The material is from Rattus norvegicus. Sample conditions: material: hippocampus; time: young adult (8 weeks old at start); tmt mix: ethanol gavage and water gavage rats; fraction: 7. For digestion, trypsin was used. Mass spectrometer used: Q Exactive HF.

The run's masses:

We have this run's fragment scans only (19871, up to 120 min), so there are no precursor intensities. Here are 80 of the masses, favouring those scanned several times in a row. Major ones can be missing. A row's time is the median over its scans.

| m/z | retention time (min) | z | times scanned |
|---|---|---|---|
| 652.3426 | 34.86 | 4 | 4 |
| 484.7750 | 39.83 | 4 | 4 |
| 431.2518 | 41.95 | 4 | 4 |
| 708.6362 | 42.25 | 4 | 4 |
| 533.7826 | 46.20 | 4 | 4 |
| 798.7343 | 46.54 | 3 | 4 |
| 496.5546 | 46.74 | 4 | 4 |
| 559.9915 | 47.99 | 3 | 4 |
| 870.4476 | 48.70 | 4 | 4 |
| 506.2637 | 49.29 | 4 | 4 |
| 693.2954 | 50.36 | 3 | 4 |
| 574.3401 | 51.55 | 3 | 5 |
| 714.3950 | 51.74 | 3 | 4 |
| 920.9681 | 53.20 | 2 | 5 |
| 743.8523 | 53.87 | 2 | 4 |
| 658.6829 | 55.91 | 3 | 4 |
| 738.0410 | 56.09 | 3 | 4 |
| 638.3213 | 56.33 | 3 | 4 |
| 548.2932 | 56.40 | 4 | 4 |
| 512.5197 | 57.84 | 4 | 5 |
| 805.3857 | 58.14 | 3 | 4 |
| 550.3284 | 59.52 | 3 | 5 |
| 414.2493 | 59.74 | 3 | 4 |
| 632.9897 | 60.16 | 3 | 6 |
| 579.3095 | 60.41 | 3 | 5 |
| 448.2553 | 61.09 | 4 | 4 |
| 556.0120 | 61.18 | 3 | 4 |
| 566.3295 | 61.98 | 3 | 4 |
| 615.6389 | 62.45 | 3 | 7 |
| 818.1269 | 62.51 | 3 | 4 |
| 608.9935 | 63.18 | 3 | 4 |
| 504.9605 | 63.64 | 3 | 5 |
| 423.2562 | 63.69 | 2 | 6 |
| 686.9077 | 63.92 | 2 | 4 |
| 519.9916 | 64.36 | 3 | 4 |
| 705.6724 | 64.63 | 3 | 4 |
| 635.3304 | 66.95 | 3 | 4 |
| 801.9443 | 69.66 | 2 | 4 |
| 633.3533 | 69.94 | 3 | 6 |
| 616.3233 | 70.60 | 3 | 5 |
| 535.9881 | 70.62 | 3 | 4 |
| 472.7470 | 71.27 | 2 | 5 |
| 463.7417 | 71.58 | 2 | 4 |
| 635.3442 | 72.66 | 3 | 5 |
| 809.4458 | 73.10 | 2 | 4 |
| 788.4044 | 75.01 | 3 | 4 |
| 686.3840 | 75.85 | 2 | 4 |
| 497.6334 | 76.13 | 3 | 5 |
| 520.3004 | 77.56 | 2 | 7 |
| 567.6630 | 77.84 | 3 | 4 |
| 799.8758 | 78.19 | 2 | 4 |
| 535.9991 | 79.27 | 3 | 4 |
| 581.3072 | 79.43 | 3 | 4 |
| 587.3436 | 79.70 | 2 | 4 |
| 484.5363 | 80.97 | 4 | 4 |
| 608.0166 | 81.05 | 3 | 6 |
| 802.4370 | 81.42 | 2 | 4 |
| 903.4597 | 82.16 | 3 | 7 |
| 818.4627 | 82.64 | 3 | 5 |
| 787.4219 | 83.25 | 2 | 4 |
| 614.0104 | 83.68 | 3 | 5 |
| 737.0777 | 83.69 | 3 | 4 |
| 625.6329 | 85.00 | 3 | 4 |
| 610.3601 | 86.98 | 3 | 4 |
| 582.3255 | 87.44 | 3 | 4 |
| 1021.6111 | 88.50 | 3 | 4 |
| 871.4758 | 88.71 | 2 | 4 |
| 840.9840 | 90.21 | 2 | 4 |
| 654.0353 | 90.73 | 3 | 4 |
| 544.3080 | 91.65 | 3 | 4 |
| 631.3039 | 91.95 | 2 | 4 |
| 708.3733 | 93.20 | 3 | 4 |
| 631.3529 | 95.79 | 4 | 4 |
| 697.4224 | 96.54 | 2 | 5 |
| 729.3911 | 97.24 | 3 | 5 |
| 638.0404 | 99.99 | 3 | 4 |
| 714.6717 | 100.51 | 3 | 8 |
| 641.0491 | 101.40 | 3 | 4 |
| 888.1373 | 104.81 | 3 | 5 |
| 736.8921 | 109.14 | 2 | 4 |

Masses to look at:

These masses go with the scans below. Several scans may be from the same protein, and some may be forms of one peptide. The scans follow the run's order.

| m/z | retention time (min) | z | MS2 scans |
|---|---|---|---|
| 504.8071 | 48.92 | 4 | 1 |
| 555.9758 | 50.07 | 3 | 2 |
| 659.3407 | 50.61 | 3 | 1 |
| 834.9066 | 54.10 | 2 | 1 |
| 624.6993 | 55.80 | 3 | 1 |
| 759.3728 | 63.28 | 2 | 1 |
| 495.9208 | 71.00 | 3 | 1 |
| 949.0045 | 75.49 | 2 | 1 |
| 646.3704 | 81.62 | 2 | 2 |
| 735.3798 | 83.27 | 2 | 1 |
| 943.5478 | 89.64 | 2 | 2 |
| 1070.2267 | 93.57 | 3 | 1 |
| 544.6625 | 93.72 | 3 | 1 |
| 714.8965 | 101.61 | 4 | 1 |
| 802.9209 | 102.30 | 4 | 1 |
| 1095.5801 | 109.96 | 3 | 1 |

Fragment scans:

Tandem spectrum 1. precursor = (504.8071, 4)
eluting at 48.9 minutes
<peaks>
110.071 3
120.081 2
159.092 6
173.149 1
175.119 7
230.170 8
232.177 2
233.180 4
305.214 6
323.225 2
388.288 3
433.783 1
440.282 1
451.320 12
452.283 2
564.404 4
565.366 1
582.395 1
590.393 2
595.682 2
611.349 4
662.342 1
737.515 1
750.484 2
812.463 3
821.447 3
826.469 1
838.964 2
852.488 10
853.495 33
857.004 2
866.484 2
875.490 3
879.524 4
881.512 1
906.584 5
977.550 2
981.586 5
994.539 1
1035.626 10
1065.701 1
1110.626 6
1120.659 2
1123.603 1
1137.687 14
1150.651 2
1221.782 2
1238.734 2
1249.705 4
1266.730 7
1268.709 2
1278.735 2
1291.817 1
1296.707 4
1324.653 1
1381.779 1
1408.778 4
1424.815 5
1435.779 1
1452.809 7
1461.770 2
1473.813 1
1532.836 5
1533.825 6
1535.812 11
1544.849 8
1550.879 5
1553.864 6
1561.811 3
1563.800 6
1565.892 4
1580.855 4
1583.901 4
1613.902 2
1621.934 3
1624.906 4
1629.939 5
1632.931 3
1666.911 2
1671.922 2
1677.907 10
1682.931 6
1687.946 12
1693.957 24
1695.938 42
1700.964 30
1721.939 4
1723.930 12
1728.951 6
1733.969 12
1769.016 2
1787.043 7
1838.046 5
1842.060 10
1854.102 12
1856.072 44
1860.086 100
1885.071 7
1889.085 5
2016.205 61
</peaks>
Fragment ions: 451.320 (y1), 564.404 (y2), 750.484 (y3), 879.524 (y4), 1123.603 (y6), 1137.687 (b4), 1266.730 (b5), 1452.809 (b6), 1565.892 (b7), 1120.659 (b4-17), 1249.705 (b5-17), 1435.779 (b6-17), 1238.734 (a5), 1424.815 (a6), 2016.205 (precursor), 159.092 (imm W), 305.214 (intact tag)
Interpretation: [TMTpro]-RK[TMTpro]EDEWIK[TMTpro]
ID confidence: probable

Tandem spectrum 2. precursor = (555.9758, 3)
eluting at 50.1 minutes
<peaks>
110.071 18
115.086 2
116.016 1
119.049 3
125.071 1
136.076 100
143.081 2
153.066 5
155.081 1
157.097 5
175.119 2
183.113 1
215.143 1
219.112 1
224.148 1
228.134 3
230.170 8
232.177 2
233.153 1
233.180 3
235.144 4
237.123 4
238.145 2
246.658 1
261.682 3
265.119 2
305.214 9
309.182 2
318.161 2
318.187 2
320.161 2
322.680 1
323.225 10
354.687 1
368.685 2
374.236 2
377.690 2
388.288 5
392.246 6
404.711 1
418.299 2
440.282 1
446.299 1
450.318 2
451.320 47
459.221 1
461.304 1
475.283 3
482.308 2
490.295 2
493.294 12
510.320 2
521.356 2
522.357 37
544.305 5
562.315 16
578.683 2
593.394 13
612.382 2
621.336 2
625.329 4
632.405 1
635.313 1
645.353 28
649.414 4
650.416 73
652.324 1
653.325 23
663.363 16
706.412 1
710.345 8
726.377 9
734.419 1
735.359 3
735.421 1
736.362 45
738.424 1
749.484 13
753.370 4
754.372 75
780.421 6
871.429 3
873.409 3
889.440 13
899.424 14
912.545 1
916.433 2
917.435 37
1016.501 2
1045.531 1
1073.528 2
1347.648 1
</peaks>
Fragment ions: 451.320 (y1), 522.357 (y2), 261.682 (y2^2), 593.394 (y3), 650.416 (y4), 749.484 (y5), 912.545 (y6), 392.246 (b1), 493.294 (b2), 653.325 (b3), 754.372 (b4), 917.435 (b5), 1016.501 (b6), 1073.528 (b7), 632.405 (y4-18), 475.283 (b2-18), 635.313 (b3-18), 736.362 (b4-18), 899.424 (b5-18), 625.329 (a3), 726.377 (a4), 889.440 (a5), 1045.531 (a7), 115.086 (internal-AA-28), 143.081 (internal-AA), 157.097 (internal-VG), 228.134 (internal-VGA), 237.123 (internal-TY-28), 265.119 (internal-TY), 320.161 (internal-YVG), 136.076 (imm Y), 305.214 (intact tag)
Interpretation: [TMTpro]-STC[Carbamidomethyl]TYVGAAK[TMTpro]
ID confidence: confident

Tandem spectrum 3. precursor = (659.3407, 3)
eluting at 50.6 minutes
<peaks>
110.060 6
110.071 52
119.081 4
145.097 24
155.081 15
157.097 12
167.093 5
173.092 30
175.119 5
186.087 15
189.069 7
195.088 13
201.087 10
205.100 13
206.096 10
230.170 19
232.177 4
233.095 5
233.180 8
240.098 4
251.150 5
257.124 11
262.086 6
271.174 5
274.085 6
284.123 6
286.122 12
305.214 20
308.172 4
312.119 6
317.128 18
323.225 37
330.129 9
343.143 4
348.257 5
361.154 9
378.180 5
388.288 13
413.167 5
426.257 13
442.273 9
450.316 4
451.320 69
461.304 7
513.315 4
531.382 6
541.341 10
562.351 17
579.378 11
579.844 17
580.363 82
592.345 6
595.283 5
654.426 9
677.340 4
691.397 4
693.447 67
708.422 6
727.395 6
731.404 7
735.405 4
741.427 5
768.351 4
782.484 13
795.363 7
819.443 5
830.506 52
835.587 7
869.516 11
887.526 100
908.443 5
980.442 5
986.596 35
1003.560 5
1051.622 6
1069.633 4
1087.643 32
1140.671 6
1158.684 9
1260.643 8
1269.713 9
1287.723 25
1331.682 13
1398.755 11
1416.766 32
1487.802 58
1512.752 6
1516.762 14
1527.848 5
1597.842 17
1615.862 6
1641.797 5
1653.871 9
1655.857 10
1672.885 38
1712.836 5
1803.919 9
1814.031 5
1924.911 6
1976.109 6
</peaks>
Fragment ions: 451.320 (y1), 580.363 (y2), 693.447 (y3), 830.506 (y4), 887.526 (y5), 986.596 (y6), 1087.643 (y7), 1158.684 (y8), 579.844 (y8^2), 1287.723 (y9), 1416.766 (y10), 1487.802 (y11), 1615.862 (y12), 1672.885 (y13), 1803.919 (y14), 173.092 (b2), 361.154 (b4), 562.351 (y2-18), 869.516 (y5-18), 1069.633 (y7-18), 1140.671 (y8-18), 1269.713 (y9-18), 1398.755 (y10-18), 735.405 (y11-18^2), 1597.842 (y12-18), 1655.857 (y13-17), 155.081 (b2-18), 286.122 (b3-18), 343.143 (b4-18), 145.097 (a2), 157.097 (internal-VG), 167.093 (internal-GH-28), 186.087 (internal-GQ), 189.069 (internal-MG), 195.088 (internal-GH), 201.087 (internal-AE), 205.100 (internal-TM-28), 233.095 (internal-TM), 251.150 (internal-HI), 257.124 (internal-GQA), 308.172 (internal-GHI), 312.119 (internal-AEE-18), 317.128 (internal-MGQ), 330.129 (internal-AEE), 110.071 (imm H), 305.214 (intact tag)
Interpretation: ATMGQAEEATVGHIEK[TMTpro]
ID confidence: confident

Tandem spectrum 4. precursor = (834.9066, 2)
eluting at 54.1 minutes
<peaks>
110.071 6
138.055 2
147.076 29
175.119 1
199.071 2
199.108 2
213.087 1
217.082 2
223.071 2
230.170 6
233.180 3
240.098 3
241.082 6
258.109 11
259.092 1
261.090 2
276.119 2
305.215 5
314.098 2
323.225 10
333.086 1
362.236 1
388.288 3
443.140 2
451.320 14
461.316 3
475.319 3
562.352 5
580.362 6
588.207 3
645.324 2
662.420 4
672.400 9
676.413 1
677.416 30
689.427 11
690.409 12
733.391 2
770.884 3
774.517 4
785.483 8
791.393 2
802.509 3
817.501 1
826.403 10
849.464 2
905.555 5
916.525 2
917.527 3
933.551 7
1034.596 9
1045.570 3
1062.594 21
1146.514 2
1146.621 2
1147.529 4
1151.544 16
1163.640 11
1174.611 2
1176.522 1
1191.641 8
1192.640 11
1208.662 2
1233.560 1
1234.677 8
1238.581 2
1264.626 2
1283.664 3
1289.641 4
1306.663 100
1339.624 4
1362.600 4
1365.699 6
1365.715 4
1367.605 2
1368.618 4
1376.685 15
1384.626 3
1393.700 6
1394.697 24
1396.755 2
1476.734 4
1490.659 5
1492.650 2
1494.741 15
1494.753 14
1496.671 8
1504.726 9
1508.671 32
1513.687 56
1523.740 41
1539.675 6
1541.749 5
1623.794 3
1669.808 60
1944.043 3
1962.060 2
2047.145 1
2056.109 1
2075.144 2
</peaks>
Fragment ions: 147.076 (y1), 276.119 (y2), 461.316 (b1), 689.427 (b3), 802.509 (b4), 933.551 (b5), 1062.594 (b6), 1191.641 (b7), 1306.663 (b8), 1393.700 (b9), 258.109 (y2-18), 259.092 (y2-17), 672.400 (b3-17), 785.483 (b4-17), 916.525 (b5-17), 1045.570 (b6-17), 1174.611 (b7-17), 1289.641 (b8-17), 645.324 (b8-17^2), 1504.726 (b10-18), 774.517 (a4), 905.555 (a5), 1034.596 (a6), 1163.640 (a7), 1365.699 (a9), 305.215 (intact tag), 1192.640 (b7 M+1)
Interpretation: [TMTpro]-RVEIMEEDSEQ
ID confidence: confident

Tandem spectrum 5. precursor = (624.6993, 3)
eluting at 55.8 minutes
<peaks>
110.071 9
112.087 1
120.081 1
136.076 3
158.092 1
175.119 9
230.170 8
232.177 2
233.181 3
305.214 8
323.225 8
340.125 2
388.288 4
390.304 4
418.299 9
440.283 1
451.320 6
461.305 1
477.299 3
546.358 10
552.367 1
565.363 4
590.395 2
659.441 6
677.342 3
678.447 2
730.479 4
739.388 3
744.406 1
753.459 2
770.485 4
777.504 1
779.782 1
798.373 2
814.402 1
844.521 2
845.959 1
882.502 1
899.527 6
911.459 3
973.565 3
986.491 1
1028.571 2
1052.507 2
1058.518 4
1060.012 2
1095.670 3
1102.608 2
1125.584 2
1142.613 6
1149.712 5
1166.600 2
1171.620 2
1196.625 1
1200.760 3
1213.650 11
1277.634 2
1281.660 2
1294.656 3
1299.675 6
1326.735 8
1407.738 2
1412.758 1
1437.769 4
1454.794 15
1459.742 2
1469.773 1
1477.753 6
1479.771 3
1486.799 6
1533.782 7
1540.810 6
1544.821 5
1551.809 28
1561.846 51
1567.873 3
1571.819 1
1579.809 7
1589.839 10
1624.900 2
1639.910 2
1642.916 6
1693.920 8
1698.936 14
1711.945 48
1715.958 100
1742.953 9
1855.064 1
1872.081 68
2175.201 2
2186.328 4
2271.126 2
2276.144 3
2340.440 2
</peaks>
Fragment ions: 175.119 (y1), 770.485 (y3), 899.527 (y4), 1028.571 (y5), 1142.613 (y6), 1213.650 (y7), 1326.735 (y8), 1454.794 (y9), 418.299 (b1), 546.358 (b2), 659.441 (b3), 730.479 (b4), 844.521 (b5), 973.565 (b6), 1102.608 (b7), 158.092 (y1-17), 590.395 (y2-17), 753.459 (y3-17), 882.502 (y4-17), 1125.584 (y6-17), 1196.625 (y7-17), 1437.769 (y9-17), 390.304 (a1), 1872.081 (precursor), 112.087 (imm R-17), 136.076 (imm Y), 305.214 (intact tag)
Interpretation: [TMTpro]-IQLANEEYK[TMTpro]R
ID confidence: confident

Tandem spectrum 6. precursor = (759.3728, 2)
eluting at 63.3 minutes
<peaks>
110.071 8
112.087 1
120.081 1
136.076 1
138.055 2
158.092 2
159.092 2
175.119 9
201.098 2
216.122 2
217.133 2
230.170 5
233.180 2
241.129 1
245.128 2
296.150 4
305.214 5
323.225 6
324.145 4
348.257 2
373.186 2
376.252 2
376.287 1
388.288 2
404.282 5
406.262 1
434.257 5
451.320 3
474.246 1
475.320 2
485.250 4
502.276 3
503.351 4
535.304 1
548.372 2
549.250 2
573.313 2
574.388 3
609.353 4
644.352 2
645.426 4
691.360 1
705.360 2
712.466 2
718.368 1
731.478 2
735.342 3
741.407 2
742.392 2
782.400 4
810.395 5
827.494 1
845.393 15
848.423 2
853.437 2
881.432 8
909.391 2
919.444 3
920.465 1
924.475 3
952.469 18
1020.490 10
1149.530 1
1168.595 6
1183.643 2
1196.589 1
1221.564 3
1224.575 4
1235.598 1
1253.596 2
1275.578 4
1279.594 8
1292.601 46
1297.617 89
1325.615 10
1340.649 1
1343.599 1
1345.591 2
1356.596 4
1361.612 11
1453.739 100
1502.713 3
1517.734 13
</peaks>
Fragment ions: 175.119 (y1), 434.257 (b1), 535.304 (b2), 810.395 (b4), 881.432 (b5), 952.469 (b6), 1196.589 (b8), 158.092 (y1-17), 502.276 (y4-64), 549.250 (y4-17), 573.313 (y5-64), 644.352 (y6-64), 909.391 (y7-17), 919.444 (y8-64), 1020.490 (y9-64), 1325.615 (b9-18), 406.262 (a1), 782.400 (a4), 853.437 (a5), 924.475 (a6), 1168.595 (a8), 1517.734 (precursor), 112.087 (imm R-17), 120.081 (imm F), 159.092 (imm W), 305.214 (intact tag)
Interpretation: [TMTpro]-ETGW[Dioxidation]AAPFM[Oxidation]R
ID confidence: possible

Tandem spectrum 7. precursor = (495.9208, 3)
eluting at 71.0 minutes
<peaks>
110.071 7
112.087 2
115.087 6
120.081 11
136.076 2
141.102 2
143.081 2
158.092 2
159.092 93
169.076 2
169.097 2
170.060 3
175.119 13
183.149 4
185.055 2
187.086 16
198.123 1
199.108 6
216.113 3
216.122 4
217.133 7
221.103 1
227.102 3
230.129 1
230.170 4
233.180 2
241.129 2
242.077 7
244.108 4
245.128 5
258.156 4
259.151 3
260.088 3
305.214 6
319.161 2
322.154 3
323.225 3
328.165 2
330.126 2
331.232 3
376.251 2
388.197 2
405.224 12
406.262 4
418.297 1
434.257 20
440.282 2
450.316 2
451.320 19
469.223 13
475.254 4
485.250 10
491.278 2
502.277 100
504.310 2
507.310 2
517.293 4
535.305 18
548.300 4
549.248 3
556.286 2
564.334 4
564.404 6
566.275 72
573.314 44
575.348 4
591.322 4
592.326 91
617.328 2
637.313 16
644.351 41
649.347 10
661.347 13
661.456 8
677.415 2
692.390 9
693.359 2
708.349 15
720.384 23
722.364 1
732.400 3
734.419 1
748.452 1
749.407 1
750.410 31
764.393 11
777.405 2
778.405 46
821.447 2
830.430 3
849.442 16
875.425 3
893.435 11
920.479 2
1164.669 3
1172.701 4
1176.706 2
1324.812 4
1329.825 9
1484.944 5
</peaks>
Fragment ions: 175.119 (y1), 322.154 (y2), 469.223 (y3), 566.275 (y4), 637.313 (y5), 319.161 (y5^2), 708.349 (y6), 434.257 (b1), 535.305 (b2), 592.326 (b3), 778.405 (b4), 849.442 (b5), 920.479 (b6), 158.092 (y1-17), 258.156 (y2-64), 405.224 (y3-64), 502.277 (y4-64), 549.248 (y4-17), 573.314 (y5-64), 644.351 (y6-64), 830.430 (y7-64), 517.293 (b2-18), 406.262 (a1), 507.310 (a2), 564.334 (a3), 750.410 (a4), 821.447 (a5), 115.087 (internal-AA-28), 141.102 (internal-AP-28), 143.081 (internal-AA), 169.097 (internal-AP), 216.113 (internal-GW-28), 217.133 (internal-PF-28), 244.108 (internal-GW), 245.128 (internal-PF), 112.087 (imm R-17), 120.081 (imm F), 159.092 (imm W), 305.214 (intact tag)
Interpretation: [TMTpro]-ETGWAAPFM[Oxidation]R
ID confidence: confident

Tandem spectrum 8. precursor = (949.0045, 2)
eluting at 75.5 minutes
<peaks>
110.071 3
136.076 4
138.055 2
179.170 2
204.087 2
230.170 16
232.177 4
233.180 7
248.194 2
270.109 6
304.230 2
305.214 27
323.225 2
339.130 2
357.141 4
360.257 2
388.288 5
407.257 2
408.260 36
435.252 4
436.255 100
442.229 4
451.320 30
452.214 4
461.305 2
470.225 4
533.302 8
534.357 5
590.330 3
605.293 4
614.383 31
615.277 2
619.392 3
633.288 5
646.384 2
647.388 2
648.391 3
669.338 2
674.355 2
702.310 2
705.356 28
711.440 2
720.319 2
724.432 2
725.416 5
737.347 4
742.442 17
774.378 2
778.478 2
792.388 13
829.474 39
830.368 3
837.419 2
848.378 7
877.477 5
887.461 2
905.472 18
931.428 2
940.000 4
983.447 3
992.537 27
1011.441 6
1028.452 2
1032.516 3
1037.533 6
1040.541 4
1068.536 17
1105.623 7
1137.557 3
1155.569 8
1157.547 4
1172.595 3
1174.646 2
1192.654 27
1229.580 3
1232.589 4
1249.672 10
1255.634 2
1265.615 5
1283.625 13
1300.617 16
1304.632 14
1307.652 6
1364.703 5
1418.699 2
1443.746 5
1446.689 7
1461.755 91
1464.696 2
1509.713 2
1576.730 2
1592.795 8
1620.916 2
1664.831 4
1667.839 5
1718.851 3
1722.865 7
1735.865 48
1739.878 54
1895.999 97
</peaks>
Fragment ions: 451.320 (y1), 614.383 (y2), 742.442 (y3), 829.474 (y4), 992.537 (y5), 1105.623 (y6), 1192.654 (y7), 1364.703 (y9), 1461.755 (y10), 436.255 (b1), 590.330 (b3), 705.356 (b4), 792.388 (b5), 905.472 (b6), 1068.536 (b7), 1155.569 (b8), 1283.625 (b9), 1446.689 (b10), 724.432 (y3-18), 725.416 (y3-17), 1174.646 (y7-18), 1443.746 (y10-18), 774.378 (b5-18), 887.461 (b6-18), 1137.557 (b8-18), 1265.615 (b9-18), 408.260 (a1), 877.477 (a6), 1040.541 (a7), 1255.634 (a9), 1418.699 (a10), 940.000 (precursor-18^2), 270.109 (internal-PGD), 357.141 (internal-PGDS), 470.225 (internal-PGDSL), 633.288 (internal-PGDSLY), 136.076 (imm Y), 305.214 (intact tag)
Interpretation: [TMTpro]-MPGDSLYSQYK[TMTpro]
ID confidence: confident

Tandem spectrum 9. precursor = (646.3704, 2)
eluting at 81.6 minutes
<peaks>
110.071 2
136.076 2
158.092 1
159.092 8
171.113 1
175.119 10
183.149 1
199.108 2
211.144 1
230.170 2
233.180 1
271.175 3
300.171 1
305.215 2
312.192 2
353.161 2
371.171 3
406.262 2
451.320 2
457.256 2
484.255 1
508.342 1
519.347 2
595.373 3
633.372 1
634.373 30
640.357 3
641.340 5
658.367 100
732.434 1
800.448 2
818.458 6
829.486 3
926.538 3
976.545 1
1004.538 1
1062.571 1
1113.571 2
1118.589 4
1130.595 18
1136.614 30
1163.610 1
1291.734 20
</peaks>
Fragment ions: 175.119 (y1), 658.367 (y5), 406.262 (b1), 519.347 (b2), 634.373 (b3), 818.458 (b5), 1004.538 (b6), 158.092 (y1-17), 271.175 (y2-17), 457.256 (y3-17), 640.357 (y5-18), 641.340 (y5-17), 800.448 (b5-18), 976.545 (a6), 1291.734 (precursor), 300.171 (internal-WL), 353.161 (internal-PSW-18), 371.171 (internal-PSW), 484.255 (internal-PSWL), 159.092 (imm W), 305.215 (intact tag)
Interpretation: [TMTpro]-TLDPSWLR
ID confidence: confident

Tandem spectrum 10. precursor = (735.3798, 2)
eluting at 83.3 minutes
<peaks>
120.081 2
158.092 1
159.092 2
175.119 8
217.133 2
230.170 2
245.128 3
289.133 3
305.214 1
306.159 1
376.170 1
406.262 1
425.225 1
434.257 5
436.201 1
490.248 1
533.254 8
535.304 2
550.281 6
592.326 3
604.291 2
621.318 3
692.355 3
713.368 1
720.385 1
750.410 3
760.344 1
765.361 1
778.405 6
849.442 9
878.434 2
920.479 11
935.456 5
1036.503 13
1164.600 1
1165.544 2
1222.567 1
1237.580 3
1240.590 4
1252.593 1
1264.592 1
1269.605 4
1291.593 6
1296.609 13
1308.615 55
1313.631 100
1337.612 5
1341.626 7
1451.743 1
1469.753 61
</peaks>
Compared with scan 7, this peptide measures about 16.00 Da lighter. Recurring here: that scan's b1, b2, b3, b4, b5, b6 and y1. Shifted by that mass: scan 7's y2 to 306.159, y4 to 550.281, y5 to 621.318, y6 to 692.355.
Fragment ions: 175.119 (y1), 306.159 (y2), 550.281 (y4), 621.318 (y5), 692.355 (y6), 878.434 (y7), 935.456 (y8), 1036.503 (y9), 434.257 (b1), 535.304 (b2), 592.326 (b3), 778.405 (b4), 849.442 (b5), 920.479 (b6), 1164.600 (b8), 158.092 (y1-17), 289.133 (y2-17), 436.201 (y3-17), 533.254 (y4-17), 604.291 (y5-17), 406.262 (a1), 750.410 (a4), 1469.753 (precursor), 376.170 (internal-PFM), 120.081 (imm F), 159.092 (imm W), 305.214 (intact tag)
Interpretation: [TMTpro]-ETGWAAPFMR
ID confidence: confident

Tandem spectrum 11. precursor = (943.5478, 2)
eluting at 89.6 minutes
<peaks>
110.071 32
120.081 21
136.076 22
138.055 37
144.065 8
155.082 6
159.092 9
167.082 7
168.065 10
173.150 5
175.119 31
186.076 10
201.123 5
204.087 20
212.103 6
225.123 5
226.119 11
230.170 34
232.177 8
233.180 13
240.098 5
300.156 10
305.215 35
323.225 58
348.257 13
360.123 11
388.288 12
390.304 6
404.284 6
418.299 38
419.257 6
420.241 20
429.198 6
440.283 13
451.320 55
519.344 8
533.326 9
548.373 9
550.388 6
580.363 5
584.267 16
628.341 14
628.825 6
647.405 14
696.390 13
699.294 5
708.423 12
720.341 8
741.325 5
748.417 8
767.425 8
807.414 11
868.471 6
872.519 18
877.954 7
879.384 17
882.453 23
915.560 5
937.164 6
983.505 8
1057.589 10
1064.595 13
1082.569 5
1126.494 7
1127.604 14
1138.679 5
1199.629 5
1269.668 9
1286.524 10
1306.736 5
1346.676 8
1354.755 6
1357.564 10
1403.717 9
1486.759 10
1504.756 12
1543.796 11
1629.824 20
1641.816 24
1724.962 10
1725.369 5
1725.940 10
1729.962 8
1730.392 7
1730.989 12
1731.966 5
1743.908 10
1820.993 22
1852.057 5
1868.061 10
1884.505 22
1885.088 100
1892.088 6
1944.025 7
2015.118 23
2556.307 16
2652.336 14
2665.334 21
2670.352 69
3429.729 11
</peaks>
Fragment ions: 451.320 (y1), 580.363 (y2), 708.423 (y3), 1138.679 (y7), 1354.755 (y9), 419.257 (b1), 748.417 (b4), 1306.736 (b9), 120.081 (imm F), 305.215 (intact tag)
Interpretation: [TMTpro]-NLSEFGLIQEK[TMTpro]
ID confidence: probable

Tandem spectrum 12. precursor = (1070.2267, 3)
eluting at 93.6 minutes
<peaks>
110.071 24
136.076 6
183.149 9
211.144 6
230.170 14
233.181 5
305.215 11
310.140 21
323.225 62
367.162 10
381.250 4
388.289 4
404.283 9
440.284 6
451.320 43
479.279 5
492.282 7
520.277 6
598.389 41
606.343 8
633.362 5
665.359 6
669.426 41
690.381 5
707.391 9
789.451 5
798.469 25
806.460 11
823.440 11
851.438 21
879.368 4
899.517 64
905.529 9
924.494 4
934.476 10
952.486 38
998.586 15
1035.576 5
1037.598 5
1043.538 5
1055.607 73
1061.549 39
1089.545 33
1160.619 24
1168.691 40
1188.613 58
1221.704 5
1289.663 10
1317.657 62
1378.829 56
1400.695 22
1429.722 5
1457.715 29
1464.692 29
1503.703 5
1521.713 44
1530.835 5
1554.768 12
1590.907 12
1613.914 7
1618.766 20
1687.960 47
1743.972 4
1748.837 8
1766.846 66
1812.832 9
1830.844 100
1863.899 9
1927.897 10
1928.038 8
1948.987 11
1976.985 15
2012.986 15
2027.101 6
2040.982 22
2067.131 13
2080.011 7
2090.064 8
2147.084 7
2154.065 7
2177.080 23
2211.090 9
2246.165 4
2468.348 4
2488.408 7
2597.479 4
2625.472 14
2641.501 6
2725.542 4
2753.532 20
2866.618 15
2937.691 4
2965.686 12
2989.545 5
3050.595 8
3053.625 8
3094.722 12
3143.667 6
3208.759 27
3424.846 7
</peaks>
Fragment ions: 451.320 (y1), 598.389 (y2), 669.426 (y3), 798.469 (y4), 899.517 (y5), 998.586 (y6), 1055.607 (y7), 1168.691 (y8), 1378.829 (y10), 1590.907 (y12), 1687.960 (y13), 479.279 (b2), 665.359 (b3), 851.438 (b4), 952.486 (b5), 1089.545 (b6), 1188.613 (b7), 1317.657 (b8), 1464.692 (b9), 1521.713 (b10), 1618.766 (b11), 1830.844 (b13), 1927.897 (b14), 2040.982 (b15), 2154.065 (b16), 2211.090 (b17), 1037.598 (y7-18), 1400.695 (y22-17^2), 934.476 (b5-18), 1457.715 (b10-64), 1503.703 (b10-18), 1554.768 (b11-64), 1766.846 (b13-64), 1812.832 (b13-18), 1863.899 (b14-64), 1976.985 (b15-64), 2090.064 (b16-64), 2147.084 (b17-64), 2246.165 (b18-64), 823.440 (a4), 924.494 (a5), 1061.549 (a6), 1160.619 (a7), 1289.663 (a8), 2012.986 (a15), 183.149 (internal-PI-28), 211.144 (internal-PI), 310.140 (internal-PPD), 367.162 (internal-GPPD), 381.250 (internal-PILG), 520.277 (internal-PPDPI), 633.362 (internal-PPDPIL), 110.071 (imm H), 305.215 (intact tag)
Interpretation: [TMTpro]-SSWWTHVEM[Oxidation]GPPDPILGVTEAFK[TMTpro]
ID confidence: confident

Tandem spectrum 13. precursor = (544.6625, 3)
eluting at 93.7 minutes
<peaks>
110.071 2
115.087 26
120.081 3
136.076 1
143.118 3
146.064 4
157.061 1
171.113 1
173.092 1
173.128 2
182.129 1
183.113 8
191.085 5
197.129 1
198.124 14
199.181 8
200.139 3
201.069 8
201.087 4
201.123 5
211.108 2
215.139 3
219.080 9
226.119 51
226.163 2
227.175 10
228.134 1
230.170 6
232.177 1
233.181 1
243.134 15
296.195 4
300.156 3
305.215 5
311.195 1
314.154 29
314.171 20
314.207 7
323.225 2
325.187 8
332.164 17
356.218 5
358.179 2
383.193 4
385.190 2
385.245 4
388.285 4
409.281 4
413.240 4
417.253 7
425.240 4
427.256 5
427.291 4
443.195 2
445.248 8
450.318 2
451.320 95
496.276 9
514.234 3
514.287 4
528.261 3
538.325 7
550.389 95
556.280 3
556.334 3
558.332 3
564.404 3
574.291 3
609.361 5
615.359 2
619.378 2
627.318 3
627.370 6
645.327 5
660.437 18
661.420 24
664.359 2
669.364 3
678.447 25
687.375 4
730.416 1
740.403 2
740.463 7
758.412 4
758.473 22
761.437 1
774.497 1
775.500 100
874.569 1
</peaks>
Fragment ions: 451.320 (y1), 226.163 (y1^2), 550.389 (y2), 678.447 (y3), 775.500 (y4), 874.569 (y5), 219.080 (b2), 332.164 (b3), 445.248 (b4), 558.332 (b5), 687.375 (b6), 758.412 (b7), 660.437 (y3-18), 661.420 (y3-17), 758.473 (y4-17), 201.069 (b2-18), 314.154 (b3-18), 669.364 (b6-18), 740.403 (b7-18), 191.085 (a2), 417.253 (a4), 730.416 (a7), 143.118 (internal-AV-28), 171.113 (internal-AV), 173.092 (internal-EA-28), 173.128 (internal-SL-28), 183.113 (internal-SL-18), 197.129 (internal-VP), 198.124 (internal-PQ-28), 199.181 (internal-LI-28), 200.139 (internal-QV-28), 201.087 (internal-EA), 201.123 (internal-SL), 215.139 (internal-LE-28), 226.119 (internal-PQ), 227.175 (internal-LI), 228.134 (internal-QV), 243.134 (internal-LE), 296.195 (internal-SLI-18), 300.156 (internal-EAV), 314.171 (internal-LEA), 314.207 (internal-SLI), 325.187 (internal-VPQ), 356.218 (internal-ILE), 413.240 (internal-LEAV), 427.256 (internal-ILEA), 427.291 (internal-SLIL), 305.215 (intact tag)
Interpretation: MSLILEAVPQVK[TMTpro]
ID confidence: confident

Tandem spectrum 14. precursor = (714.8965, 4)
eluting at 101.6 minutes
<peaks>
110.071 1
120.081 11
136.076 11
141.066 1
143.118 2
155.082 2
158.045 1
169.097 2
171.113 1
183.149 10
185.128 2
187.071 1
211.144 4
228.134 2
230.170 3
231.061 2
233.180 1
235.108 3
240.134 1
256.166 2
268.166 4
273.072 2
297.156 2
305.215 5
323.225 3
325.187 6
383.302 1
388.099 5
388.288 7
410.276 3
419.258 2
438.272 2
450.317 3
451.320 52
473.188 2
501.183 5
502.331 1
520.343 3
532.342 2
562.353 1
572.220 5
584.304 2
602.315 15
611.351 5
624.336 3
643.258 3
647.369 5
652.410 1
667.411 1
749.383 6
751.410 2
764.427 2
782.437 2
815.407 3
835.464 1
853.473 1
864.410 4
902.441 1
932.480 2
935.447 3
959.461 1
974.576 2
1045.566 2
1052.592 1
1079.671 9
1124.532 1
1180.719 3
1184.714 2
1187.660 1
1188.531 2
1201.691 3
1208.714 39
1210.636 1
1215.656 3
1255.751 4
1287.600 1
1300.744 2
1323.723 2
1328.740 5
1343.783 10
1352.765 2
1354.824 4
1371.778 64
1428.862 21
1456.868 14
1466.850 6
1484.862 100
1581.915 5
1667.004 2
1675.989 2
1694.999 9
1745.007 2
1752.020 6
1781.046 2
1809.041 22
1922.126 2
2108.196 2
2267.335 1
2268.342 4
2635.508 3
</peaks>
Fragment ions: 451.320 (y1), 602.315 (y2), 749.383 (y3), 864.410 (y4), 935.447 (y5), 419.258 (b1), 532.342 (b2), 647.369 (b3), 1079.671 (b4), 1208.714 (b5), 1371.778 (b6), 1484.862 (b7), 1581.915 (b8), 1694.999 (b9), 1752.020 (b10), 1809.041 (b11), 1922.126 (b12), 2108.196 (b14), 584.304 (y2-18), 1466.850 (b7-18), 1180.719 (a5), 1343.783 (a6), 1456.868 (a7), 1667.004 (a9), 1781.046 (a11), 143.118 (internal-IG-28), 171.113 (internal-IG), 183.149 (internal-LP-28), 185.128 (internal-LA), 187.071 (internal-AD), 211.144 (internal-LP), 228.134 (internal-IGG), 268.166 (internal-PIG), 325.187 (internal-PIGG), 438.272 (internal-PIGGL), 562.353 (internal-K[TMTpro]E), 120.081 (imm F), 136.076 (imm Y), 305.215 (intact tag)
Interpretation: [TMTpro]-NLDK[TMTpro]EYLPIGGLADFC[Trioxidation]K[TMTpro]
ID confidence: probable

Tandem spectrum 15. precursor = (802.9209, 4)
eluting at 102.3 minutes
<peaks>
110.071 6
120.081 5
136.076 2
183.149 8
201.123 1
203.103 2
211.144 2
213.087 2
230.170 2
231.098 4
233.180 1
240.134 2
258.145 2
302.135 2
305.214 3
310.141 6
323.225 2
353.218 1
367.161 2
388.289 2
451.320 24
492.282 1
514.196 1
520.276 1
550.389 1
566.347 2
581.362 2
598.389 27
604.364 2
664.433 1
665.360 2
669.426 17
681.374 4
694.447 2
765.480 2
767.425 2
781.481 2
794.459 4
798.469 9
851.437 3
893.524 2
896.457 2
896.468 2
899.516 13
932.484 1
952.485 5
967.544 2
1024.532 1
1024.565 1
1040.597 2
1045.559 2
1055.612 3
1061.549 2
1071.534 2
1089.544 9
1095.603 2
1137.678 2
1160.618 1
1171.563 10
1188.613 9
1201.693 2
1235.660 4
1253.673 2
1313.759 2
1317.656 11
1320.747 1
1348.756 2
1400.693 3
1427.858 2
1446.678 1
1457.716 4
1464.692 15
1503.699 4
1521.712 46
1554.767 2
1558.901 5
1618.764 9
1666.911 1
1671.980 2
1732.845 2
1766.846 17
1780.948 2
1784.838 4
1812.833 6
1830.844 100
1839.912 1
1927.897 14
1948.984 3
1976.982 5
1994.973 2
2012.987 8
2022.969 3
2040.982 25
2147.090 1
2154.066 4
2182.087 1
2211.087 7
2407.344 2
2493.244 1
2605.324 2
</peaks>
The same neutral mass as scan 12, at another charge, but 9 min later. The peaks in common include scan 12's b16, b17, y1, y2, y3, y4, y5 and y7.
Fragment ions: 451.320 (y1), 598.389 (y2), 669.426 (y3), 798.469 (y4), 899.516 (y5), 1055.612 (y7), 665.360 (b3), 851.437 (b4), 952.485 (b5), 1089.544 (b6), 1188.613 (b7), 1317.656 (b8), 1464.692 (b9), 1521.712 (b10), 1618.764 (b11), 1830.844 (b13), 1927.897 (b14), 2040.982 (b15), 2154.066 (b16), 2211.087 (b17), 581.362 (y2-17), 1400.693 (y22-17^2), 1071.534 (b6-18), 1446.678 (b9-18), 1457.716 (b10-64), 1503.699 (b10-18), 1554.767 (b11-64), 1766.846 (b13-64), 1812.833 (b13-18), 1976.982 (b15-64), 2022.969 (b15-18), 2147.090 (b17-64), 1061.549 (a6), 1160.618 (a7), 2012.987 (a15), 183.149 (internal-PI-28), 201.123 (internal-VT), 203.103 (internal-TE-28), 211.144 (internal-PI), 213.087 (internal-PD), 231.098 (internal-TE), 240.134 (internal-GVT-18), 258.145 (internal-GVT), 302.135 (internal-TEA), 310.141 (internal-PPD), 367.161 (internal-GPPD), 520.276 (internal-PPDPI), 110.071 (imm H), 120.081 (imm F), 305.214 (intact tag)
Interpretation: [TMTpro]-SSWWTHVEM[Oxidation]GPPDPILGVTEAFK[TMTpro]
ID confidence: confident

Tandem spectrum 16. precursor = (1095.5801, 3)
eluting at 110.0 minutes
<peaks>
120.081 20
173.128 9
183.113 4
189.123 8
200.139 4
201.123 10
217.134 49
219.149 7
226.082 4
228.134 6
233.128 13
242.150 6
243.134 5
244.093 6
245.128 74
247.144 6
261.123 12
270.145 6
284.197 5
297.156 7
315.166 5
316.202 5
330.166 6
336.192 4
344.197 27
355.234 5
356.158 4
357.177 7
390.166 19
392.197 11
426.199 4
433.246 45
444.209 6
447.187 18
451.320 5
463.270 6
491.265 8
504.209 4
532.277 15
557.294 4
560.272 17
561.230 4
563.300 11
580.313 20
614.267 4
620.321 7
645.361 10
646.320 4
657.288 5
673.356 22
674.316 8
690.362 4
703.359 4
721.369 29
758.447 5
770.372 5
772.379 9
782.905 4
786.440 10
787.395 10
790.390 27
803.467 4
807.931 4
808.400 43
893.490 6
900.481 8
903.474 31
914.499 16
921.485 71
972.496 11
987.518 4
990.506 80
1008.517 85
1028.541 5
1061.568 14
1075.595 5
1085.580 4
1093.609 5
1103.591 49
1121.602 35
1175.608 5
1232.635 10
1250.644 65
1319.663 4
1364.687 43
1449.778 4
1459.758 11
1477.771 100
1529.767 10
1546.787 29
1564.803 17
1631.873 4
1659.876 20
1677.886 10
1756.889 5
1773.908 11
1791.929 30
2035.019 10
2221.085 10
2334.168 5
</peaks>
Fragment ions: 189.123 (y2), 336.192 (y3), 433.246 (y4), 580.313 (y5), 563.300 (b2), 620.321 (b3), 721.369 (b4), 808.400 (b5), 921.485 (b6), 1008.517 (b7), 1121.602 (b8), 1250.644 (b9), 1364.687 (b10), 1477.771 (b11), 1564.803 (b12), 1677.886 (b13), 1791.929 (b14), 703.359 (b4-18), 790.390 (b5-18), 903.474 (b6-18), 990.506 (b7-18), 1103.591 (b8-18), 1232.635 (b9-18), 1459.758 (b11-18), 1546.787 (b12-18), 1659.876 (b13-18), 1773.908 (b14-18), 2035.019 (b16-17), 2221.085 (b18-17), 2334.168 (b19-17), 893.490 (a6), 1093.609 (a8), 1449.778 (a11), 173.128 (internal-SL-28), 183.113 (internal-SL-18), 200.139 (internal-NL-28), 201.123 (internal-SL), 217.134 (internal-FP-28), 219.149 (internal-FV-28), 226.082 (internal-EN-18), 228.134 (internal-NL), 233.128 (internal-PY-28), 242.150 (internal-LQ), 243.134 (internal-LE), 244.093 (internal-EN), 245.128 (internal-FP), 247.144 (internal-FV), 261.123 (internal-PY), 284.197 (internal-GLL), 297.156 (internal-NLS-18), 315.166 (internal-NLS), 330.166 (internal-SLE), 344.197 (internal-PFV), 355.234 (internal-LLQ), 357.177 (internal-LEN), 390.166 (internal-PYE), 392.197 (internal-FPF), 444.209 (internal-SLEN), 447.187 (internal-PYEG), 491.265 (internal-FPFV), 504.209 (internal-NPYE), 560.272 (internal-PYEGL), 673.356 (internal-PYEGLL), 120.081 (imm F)
Interpretation: [TMTpro]-EEGTSLSLENLSLNPYEGLLLQFPFVA
ID confidence: confident

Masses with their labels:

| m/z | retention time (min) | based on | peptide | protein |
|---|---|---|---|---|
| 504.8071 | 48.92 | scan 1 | [TMTpro]-RK[TMTpro]EDEWIK[TMTpro] | Usp14 |
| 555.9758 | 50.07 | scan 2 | [TMTpro]-STC[Carbamidomethyl]TYVGAAK[TMTpro] | Gmpr |
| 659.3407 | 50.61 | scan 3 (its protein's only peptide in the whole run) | ATMGQAEEATVGHIEK[TMTpro] | Akap5 (rests on one peptide) |
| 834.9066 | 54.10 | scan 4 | [TMTpro]-RVEIMEEDSEQ | Usp14 |
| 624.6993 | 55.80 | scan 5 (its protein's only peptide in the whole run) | [TMTpro]-IQLANEEYK[TMTpro]R | Vma12 (rests on one peptide) |
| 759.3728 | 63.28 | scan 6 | [TMTpro]-ETGW[Dioxidation]AAPFM[Oxidation]R (only a guess) | Syp, if the peptide is right |
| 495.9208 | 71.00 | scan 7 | [TMTpro]-ETGWAAPFM[Oxidation]R | Syp |
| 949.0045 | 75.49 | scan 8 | [TMTpro]-MPGDSLYSQYK[TMTpro] | Ablim2 (or a close relative) |
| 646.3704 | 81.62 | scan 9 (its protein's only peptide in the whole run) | [TMTpro]-TLDPSWLR | Abcb8 (rests on one peptide) |
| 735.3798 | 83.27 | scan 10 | [TMTpro]-ETGWAAPFMR | Syp |
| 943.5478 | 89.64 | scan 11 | [TMTpro]-NLSEFGLIQEK[TMTpro] | Acad9 |
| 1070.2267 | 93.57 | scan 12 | [TMTpro]-SSWWTHVEM[Oxidation]GPPDPILGVTEAFK[TMTpro] | Got2 |
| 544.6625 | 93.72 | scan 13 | MSLILEAVPQVK[TMTpro] | Gmpr |
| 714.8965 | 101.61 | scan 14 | [TMTpro]-NLDK[TMTpro]EYLPIGGLADFC[Trioxidation]K[TMTpro] | Got2 |
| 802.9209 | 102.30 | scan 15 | [TMTpro]-SSWWTHVEM[Oxidation]GPPDPILGVTEAFK[TMTpro] | Got2 |
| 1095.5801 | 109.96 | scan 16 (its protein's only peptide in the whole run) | [TMTpro]-EEGTSLSLENLSLNPYEGLLLQFPFVA | Slc3a2 (rests on one peptide) |

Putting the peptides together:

- Scans 1 and 4: 2 peptides of Ubiquitin carboxyl-terminal hydrolase (Usp14, Q5U2N2). These scans cover residues 441-448 and 483-493 of its 493 residues.
- Scans 2 and 13: 2 peptides of GMP reductase 1 (Gmpr, Q9Z244). These scans cover residues 113-124 and 314-323 of its 345 residues.
- Scans 12, 14 and 15: 2 peptides of Aspartate aminotransferase, mitochondrial (Got2, P00507). These scans cover residues 30-52 and 91-107 of its 430 residues.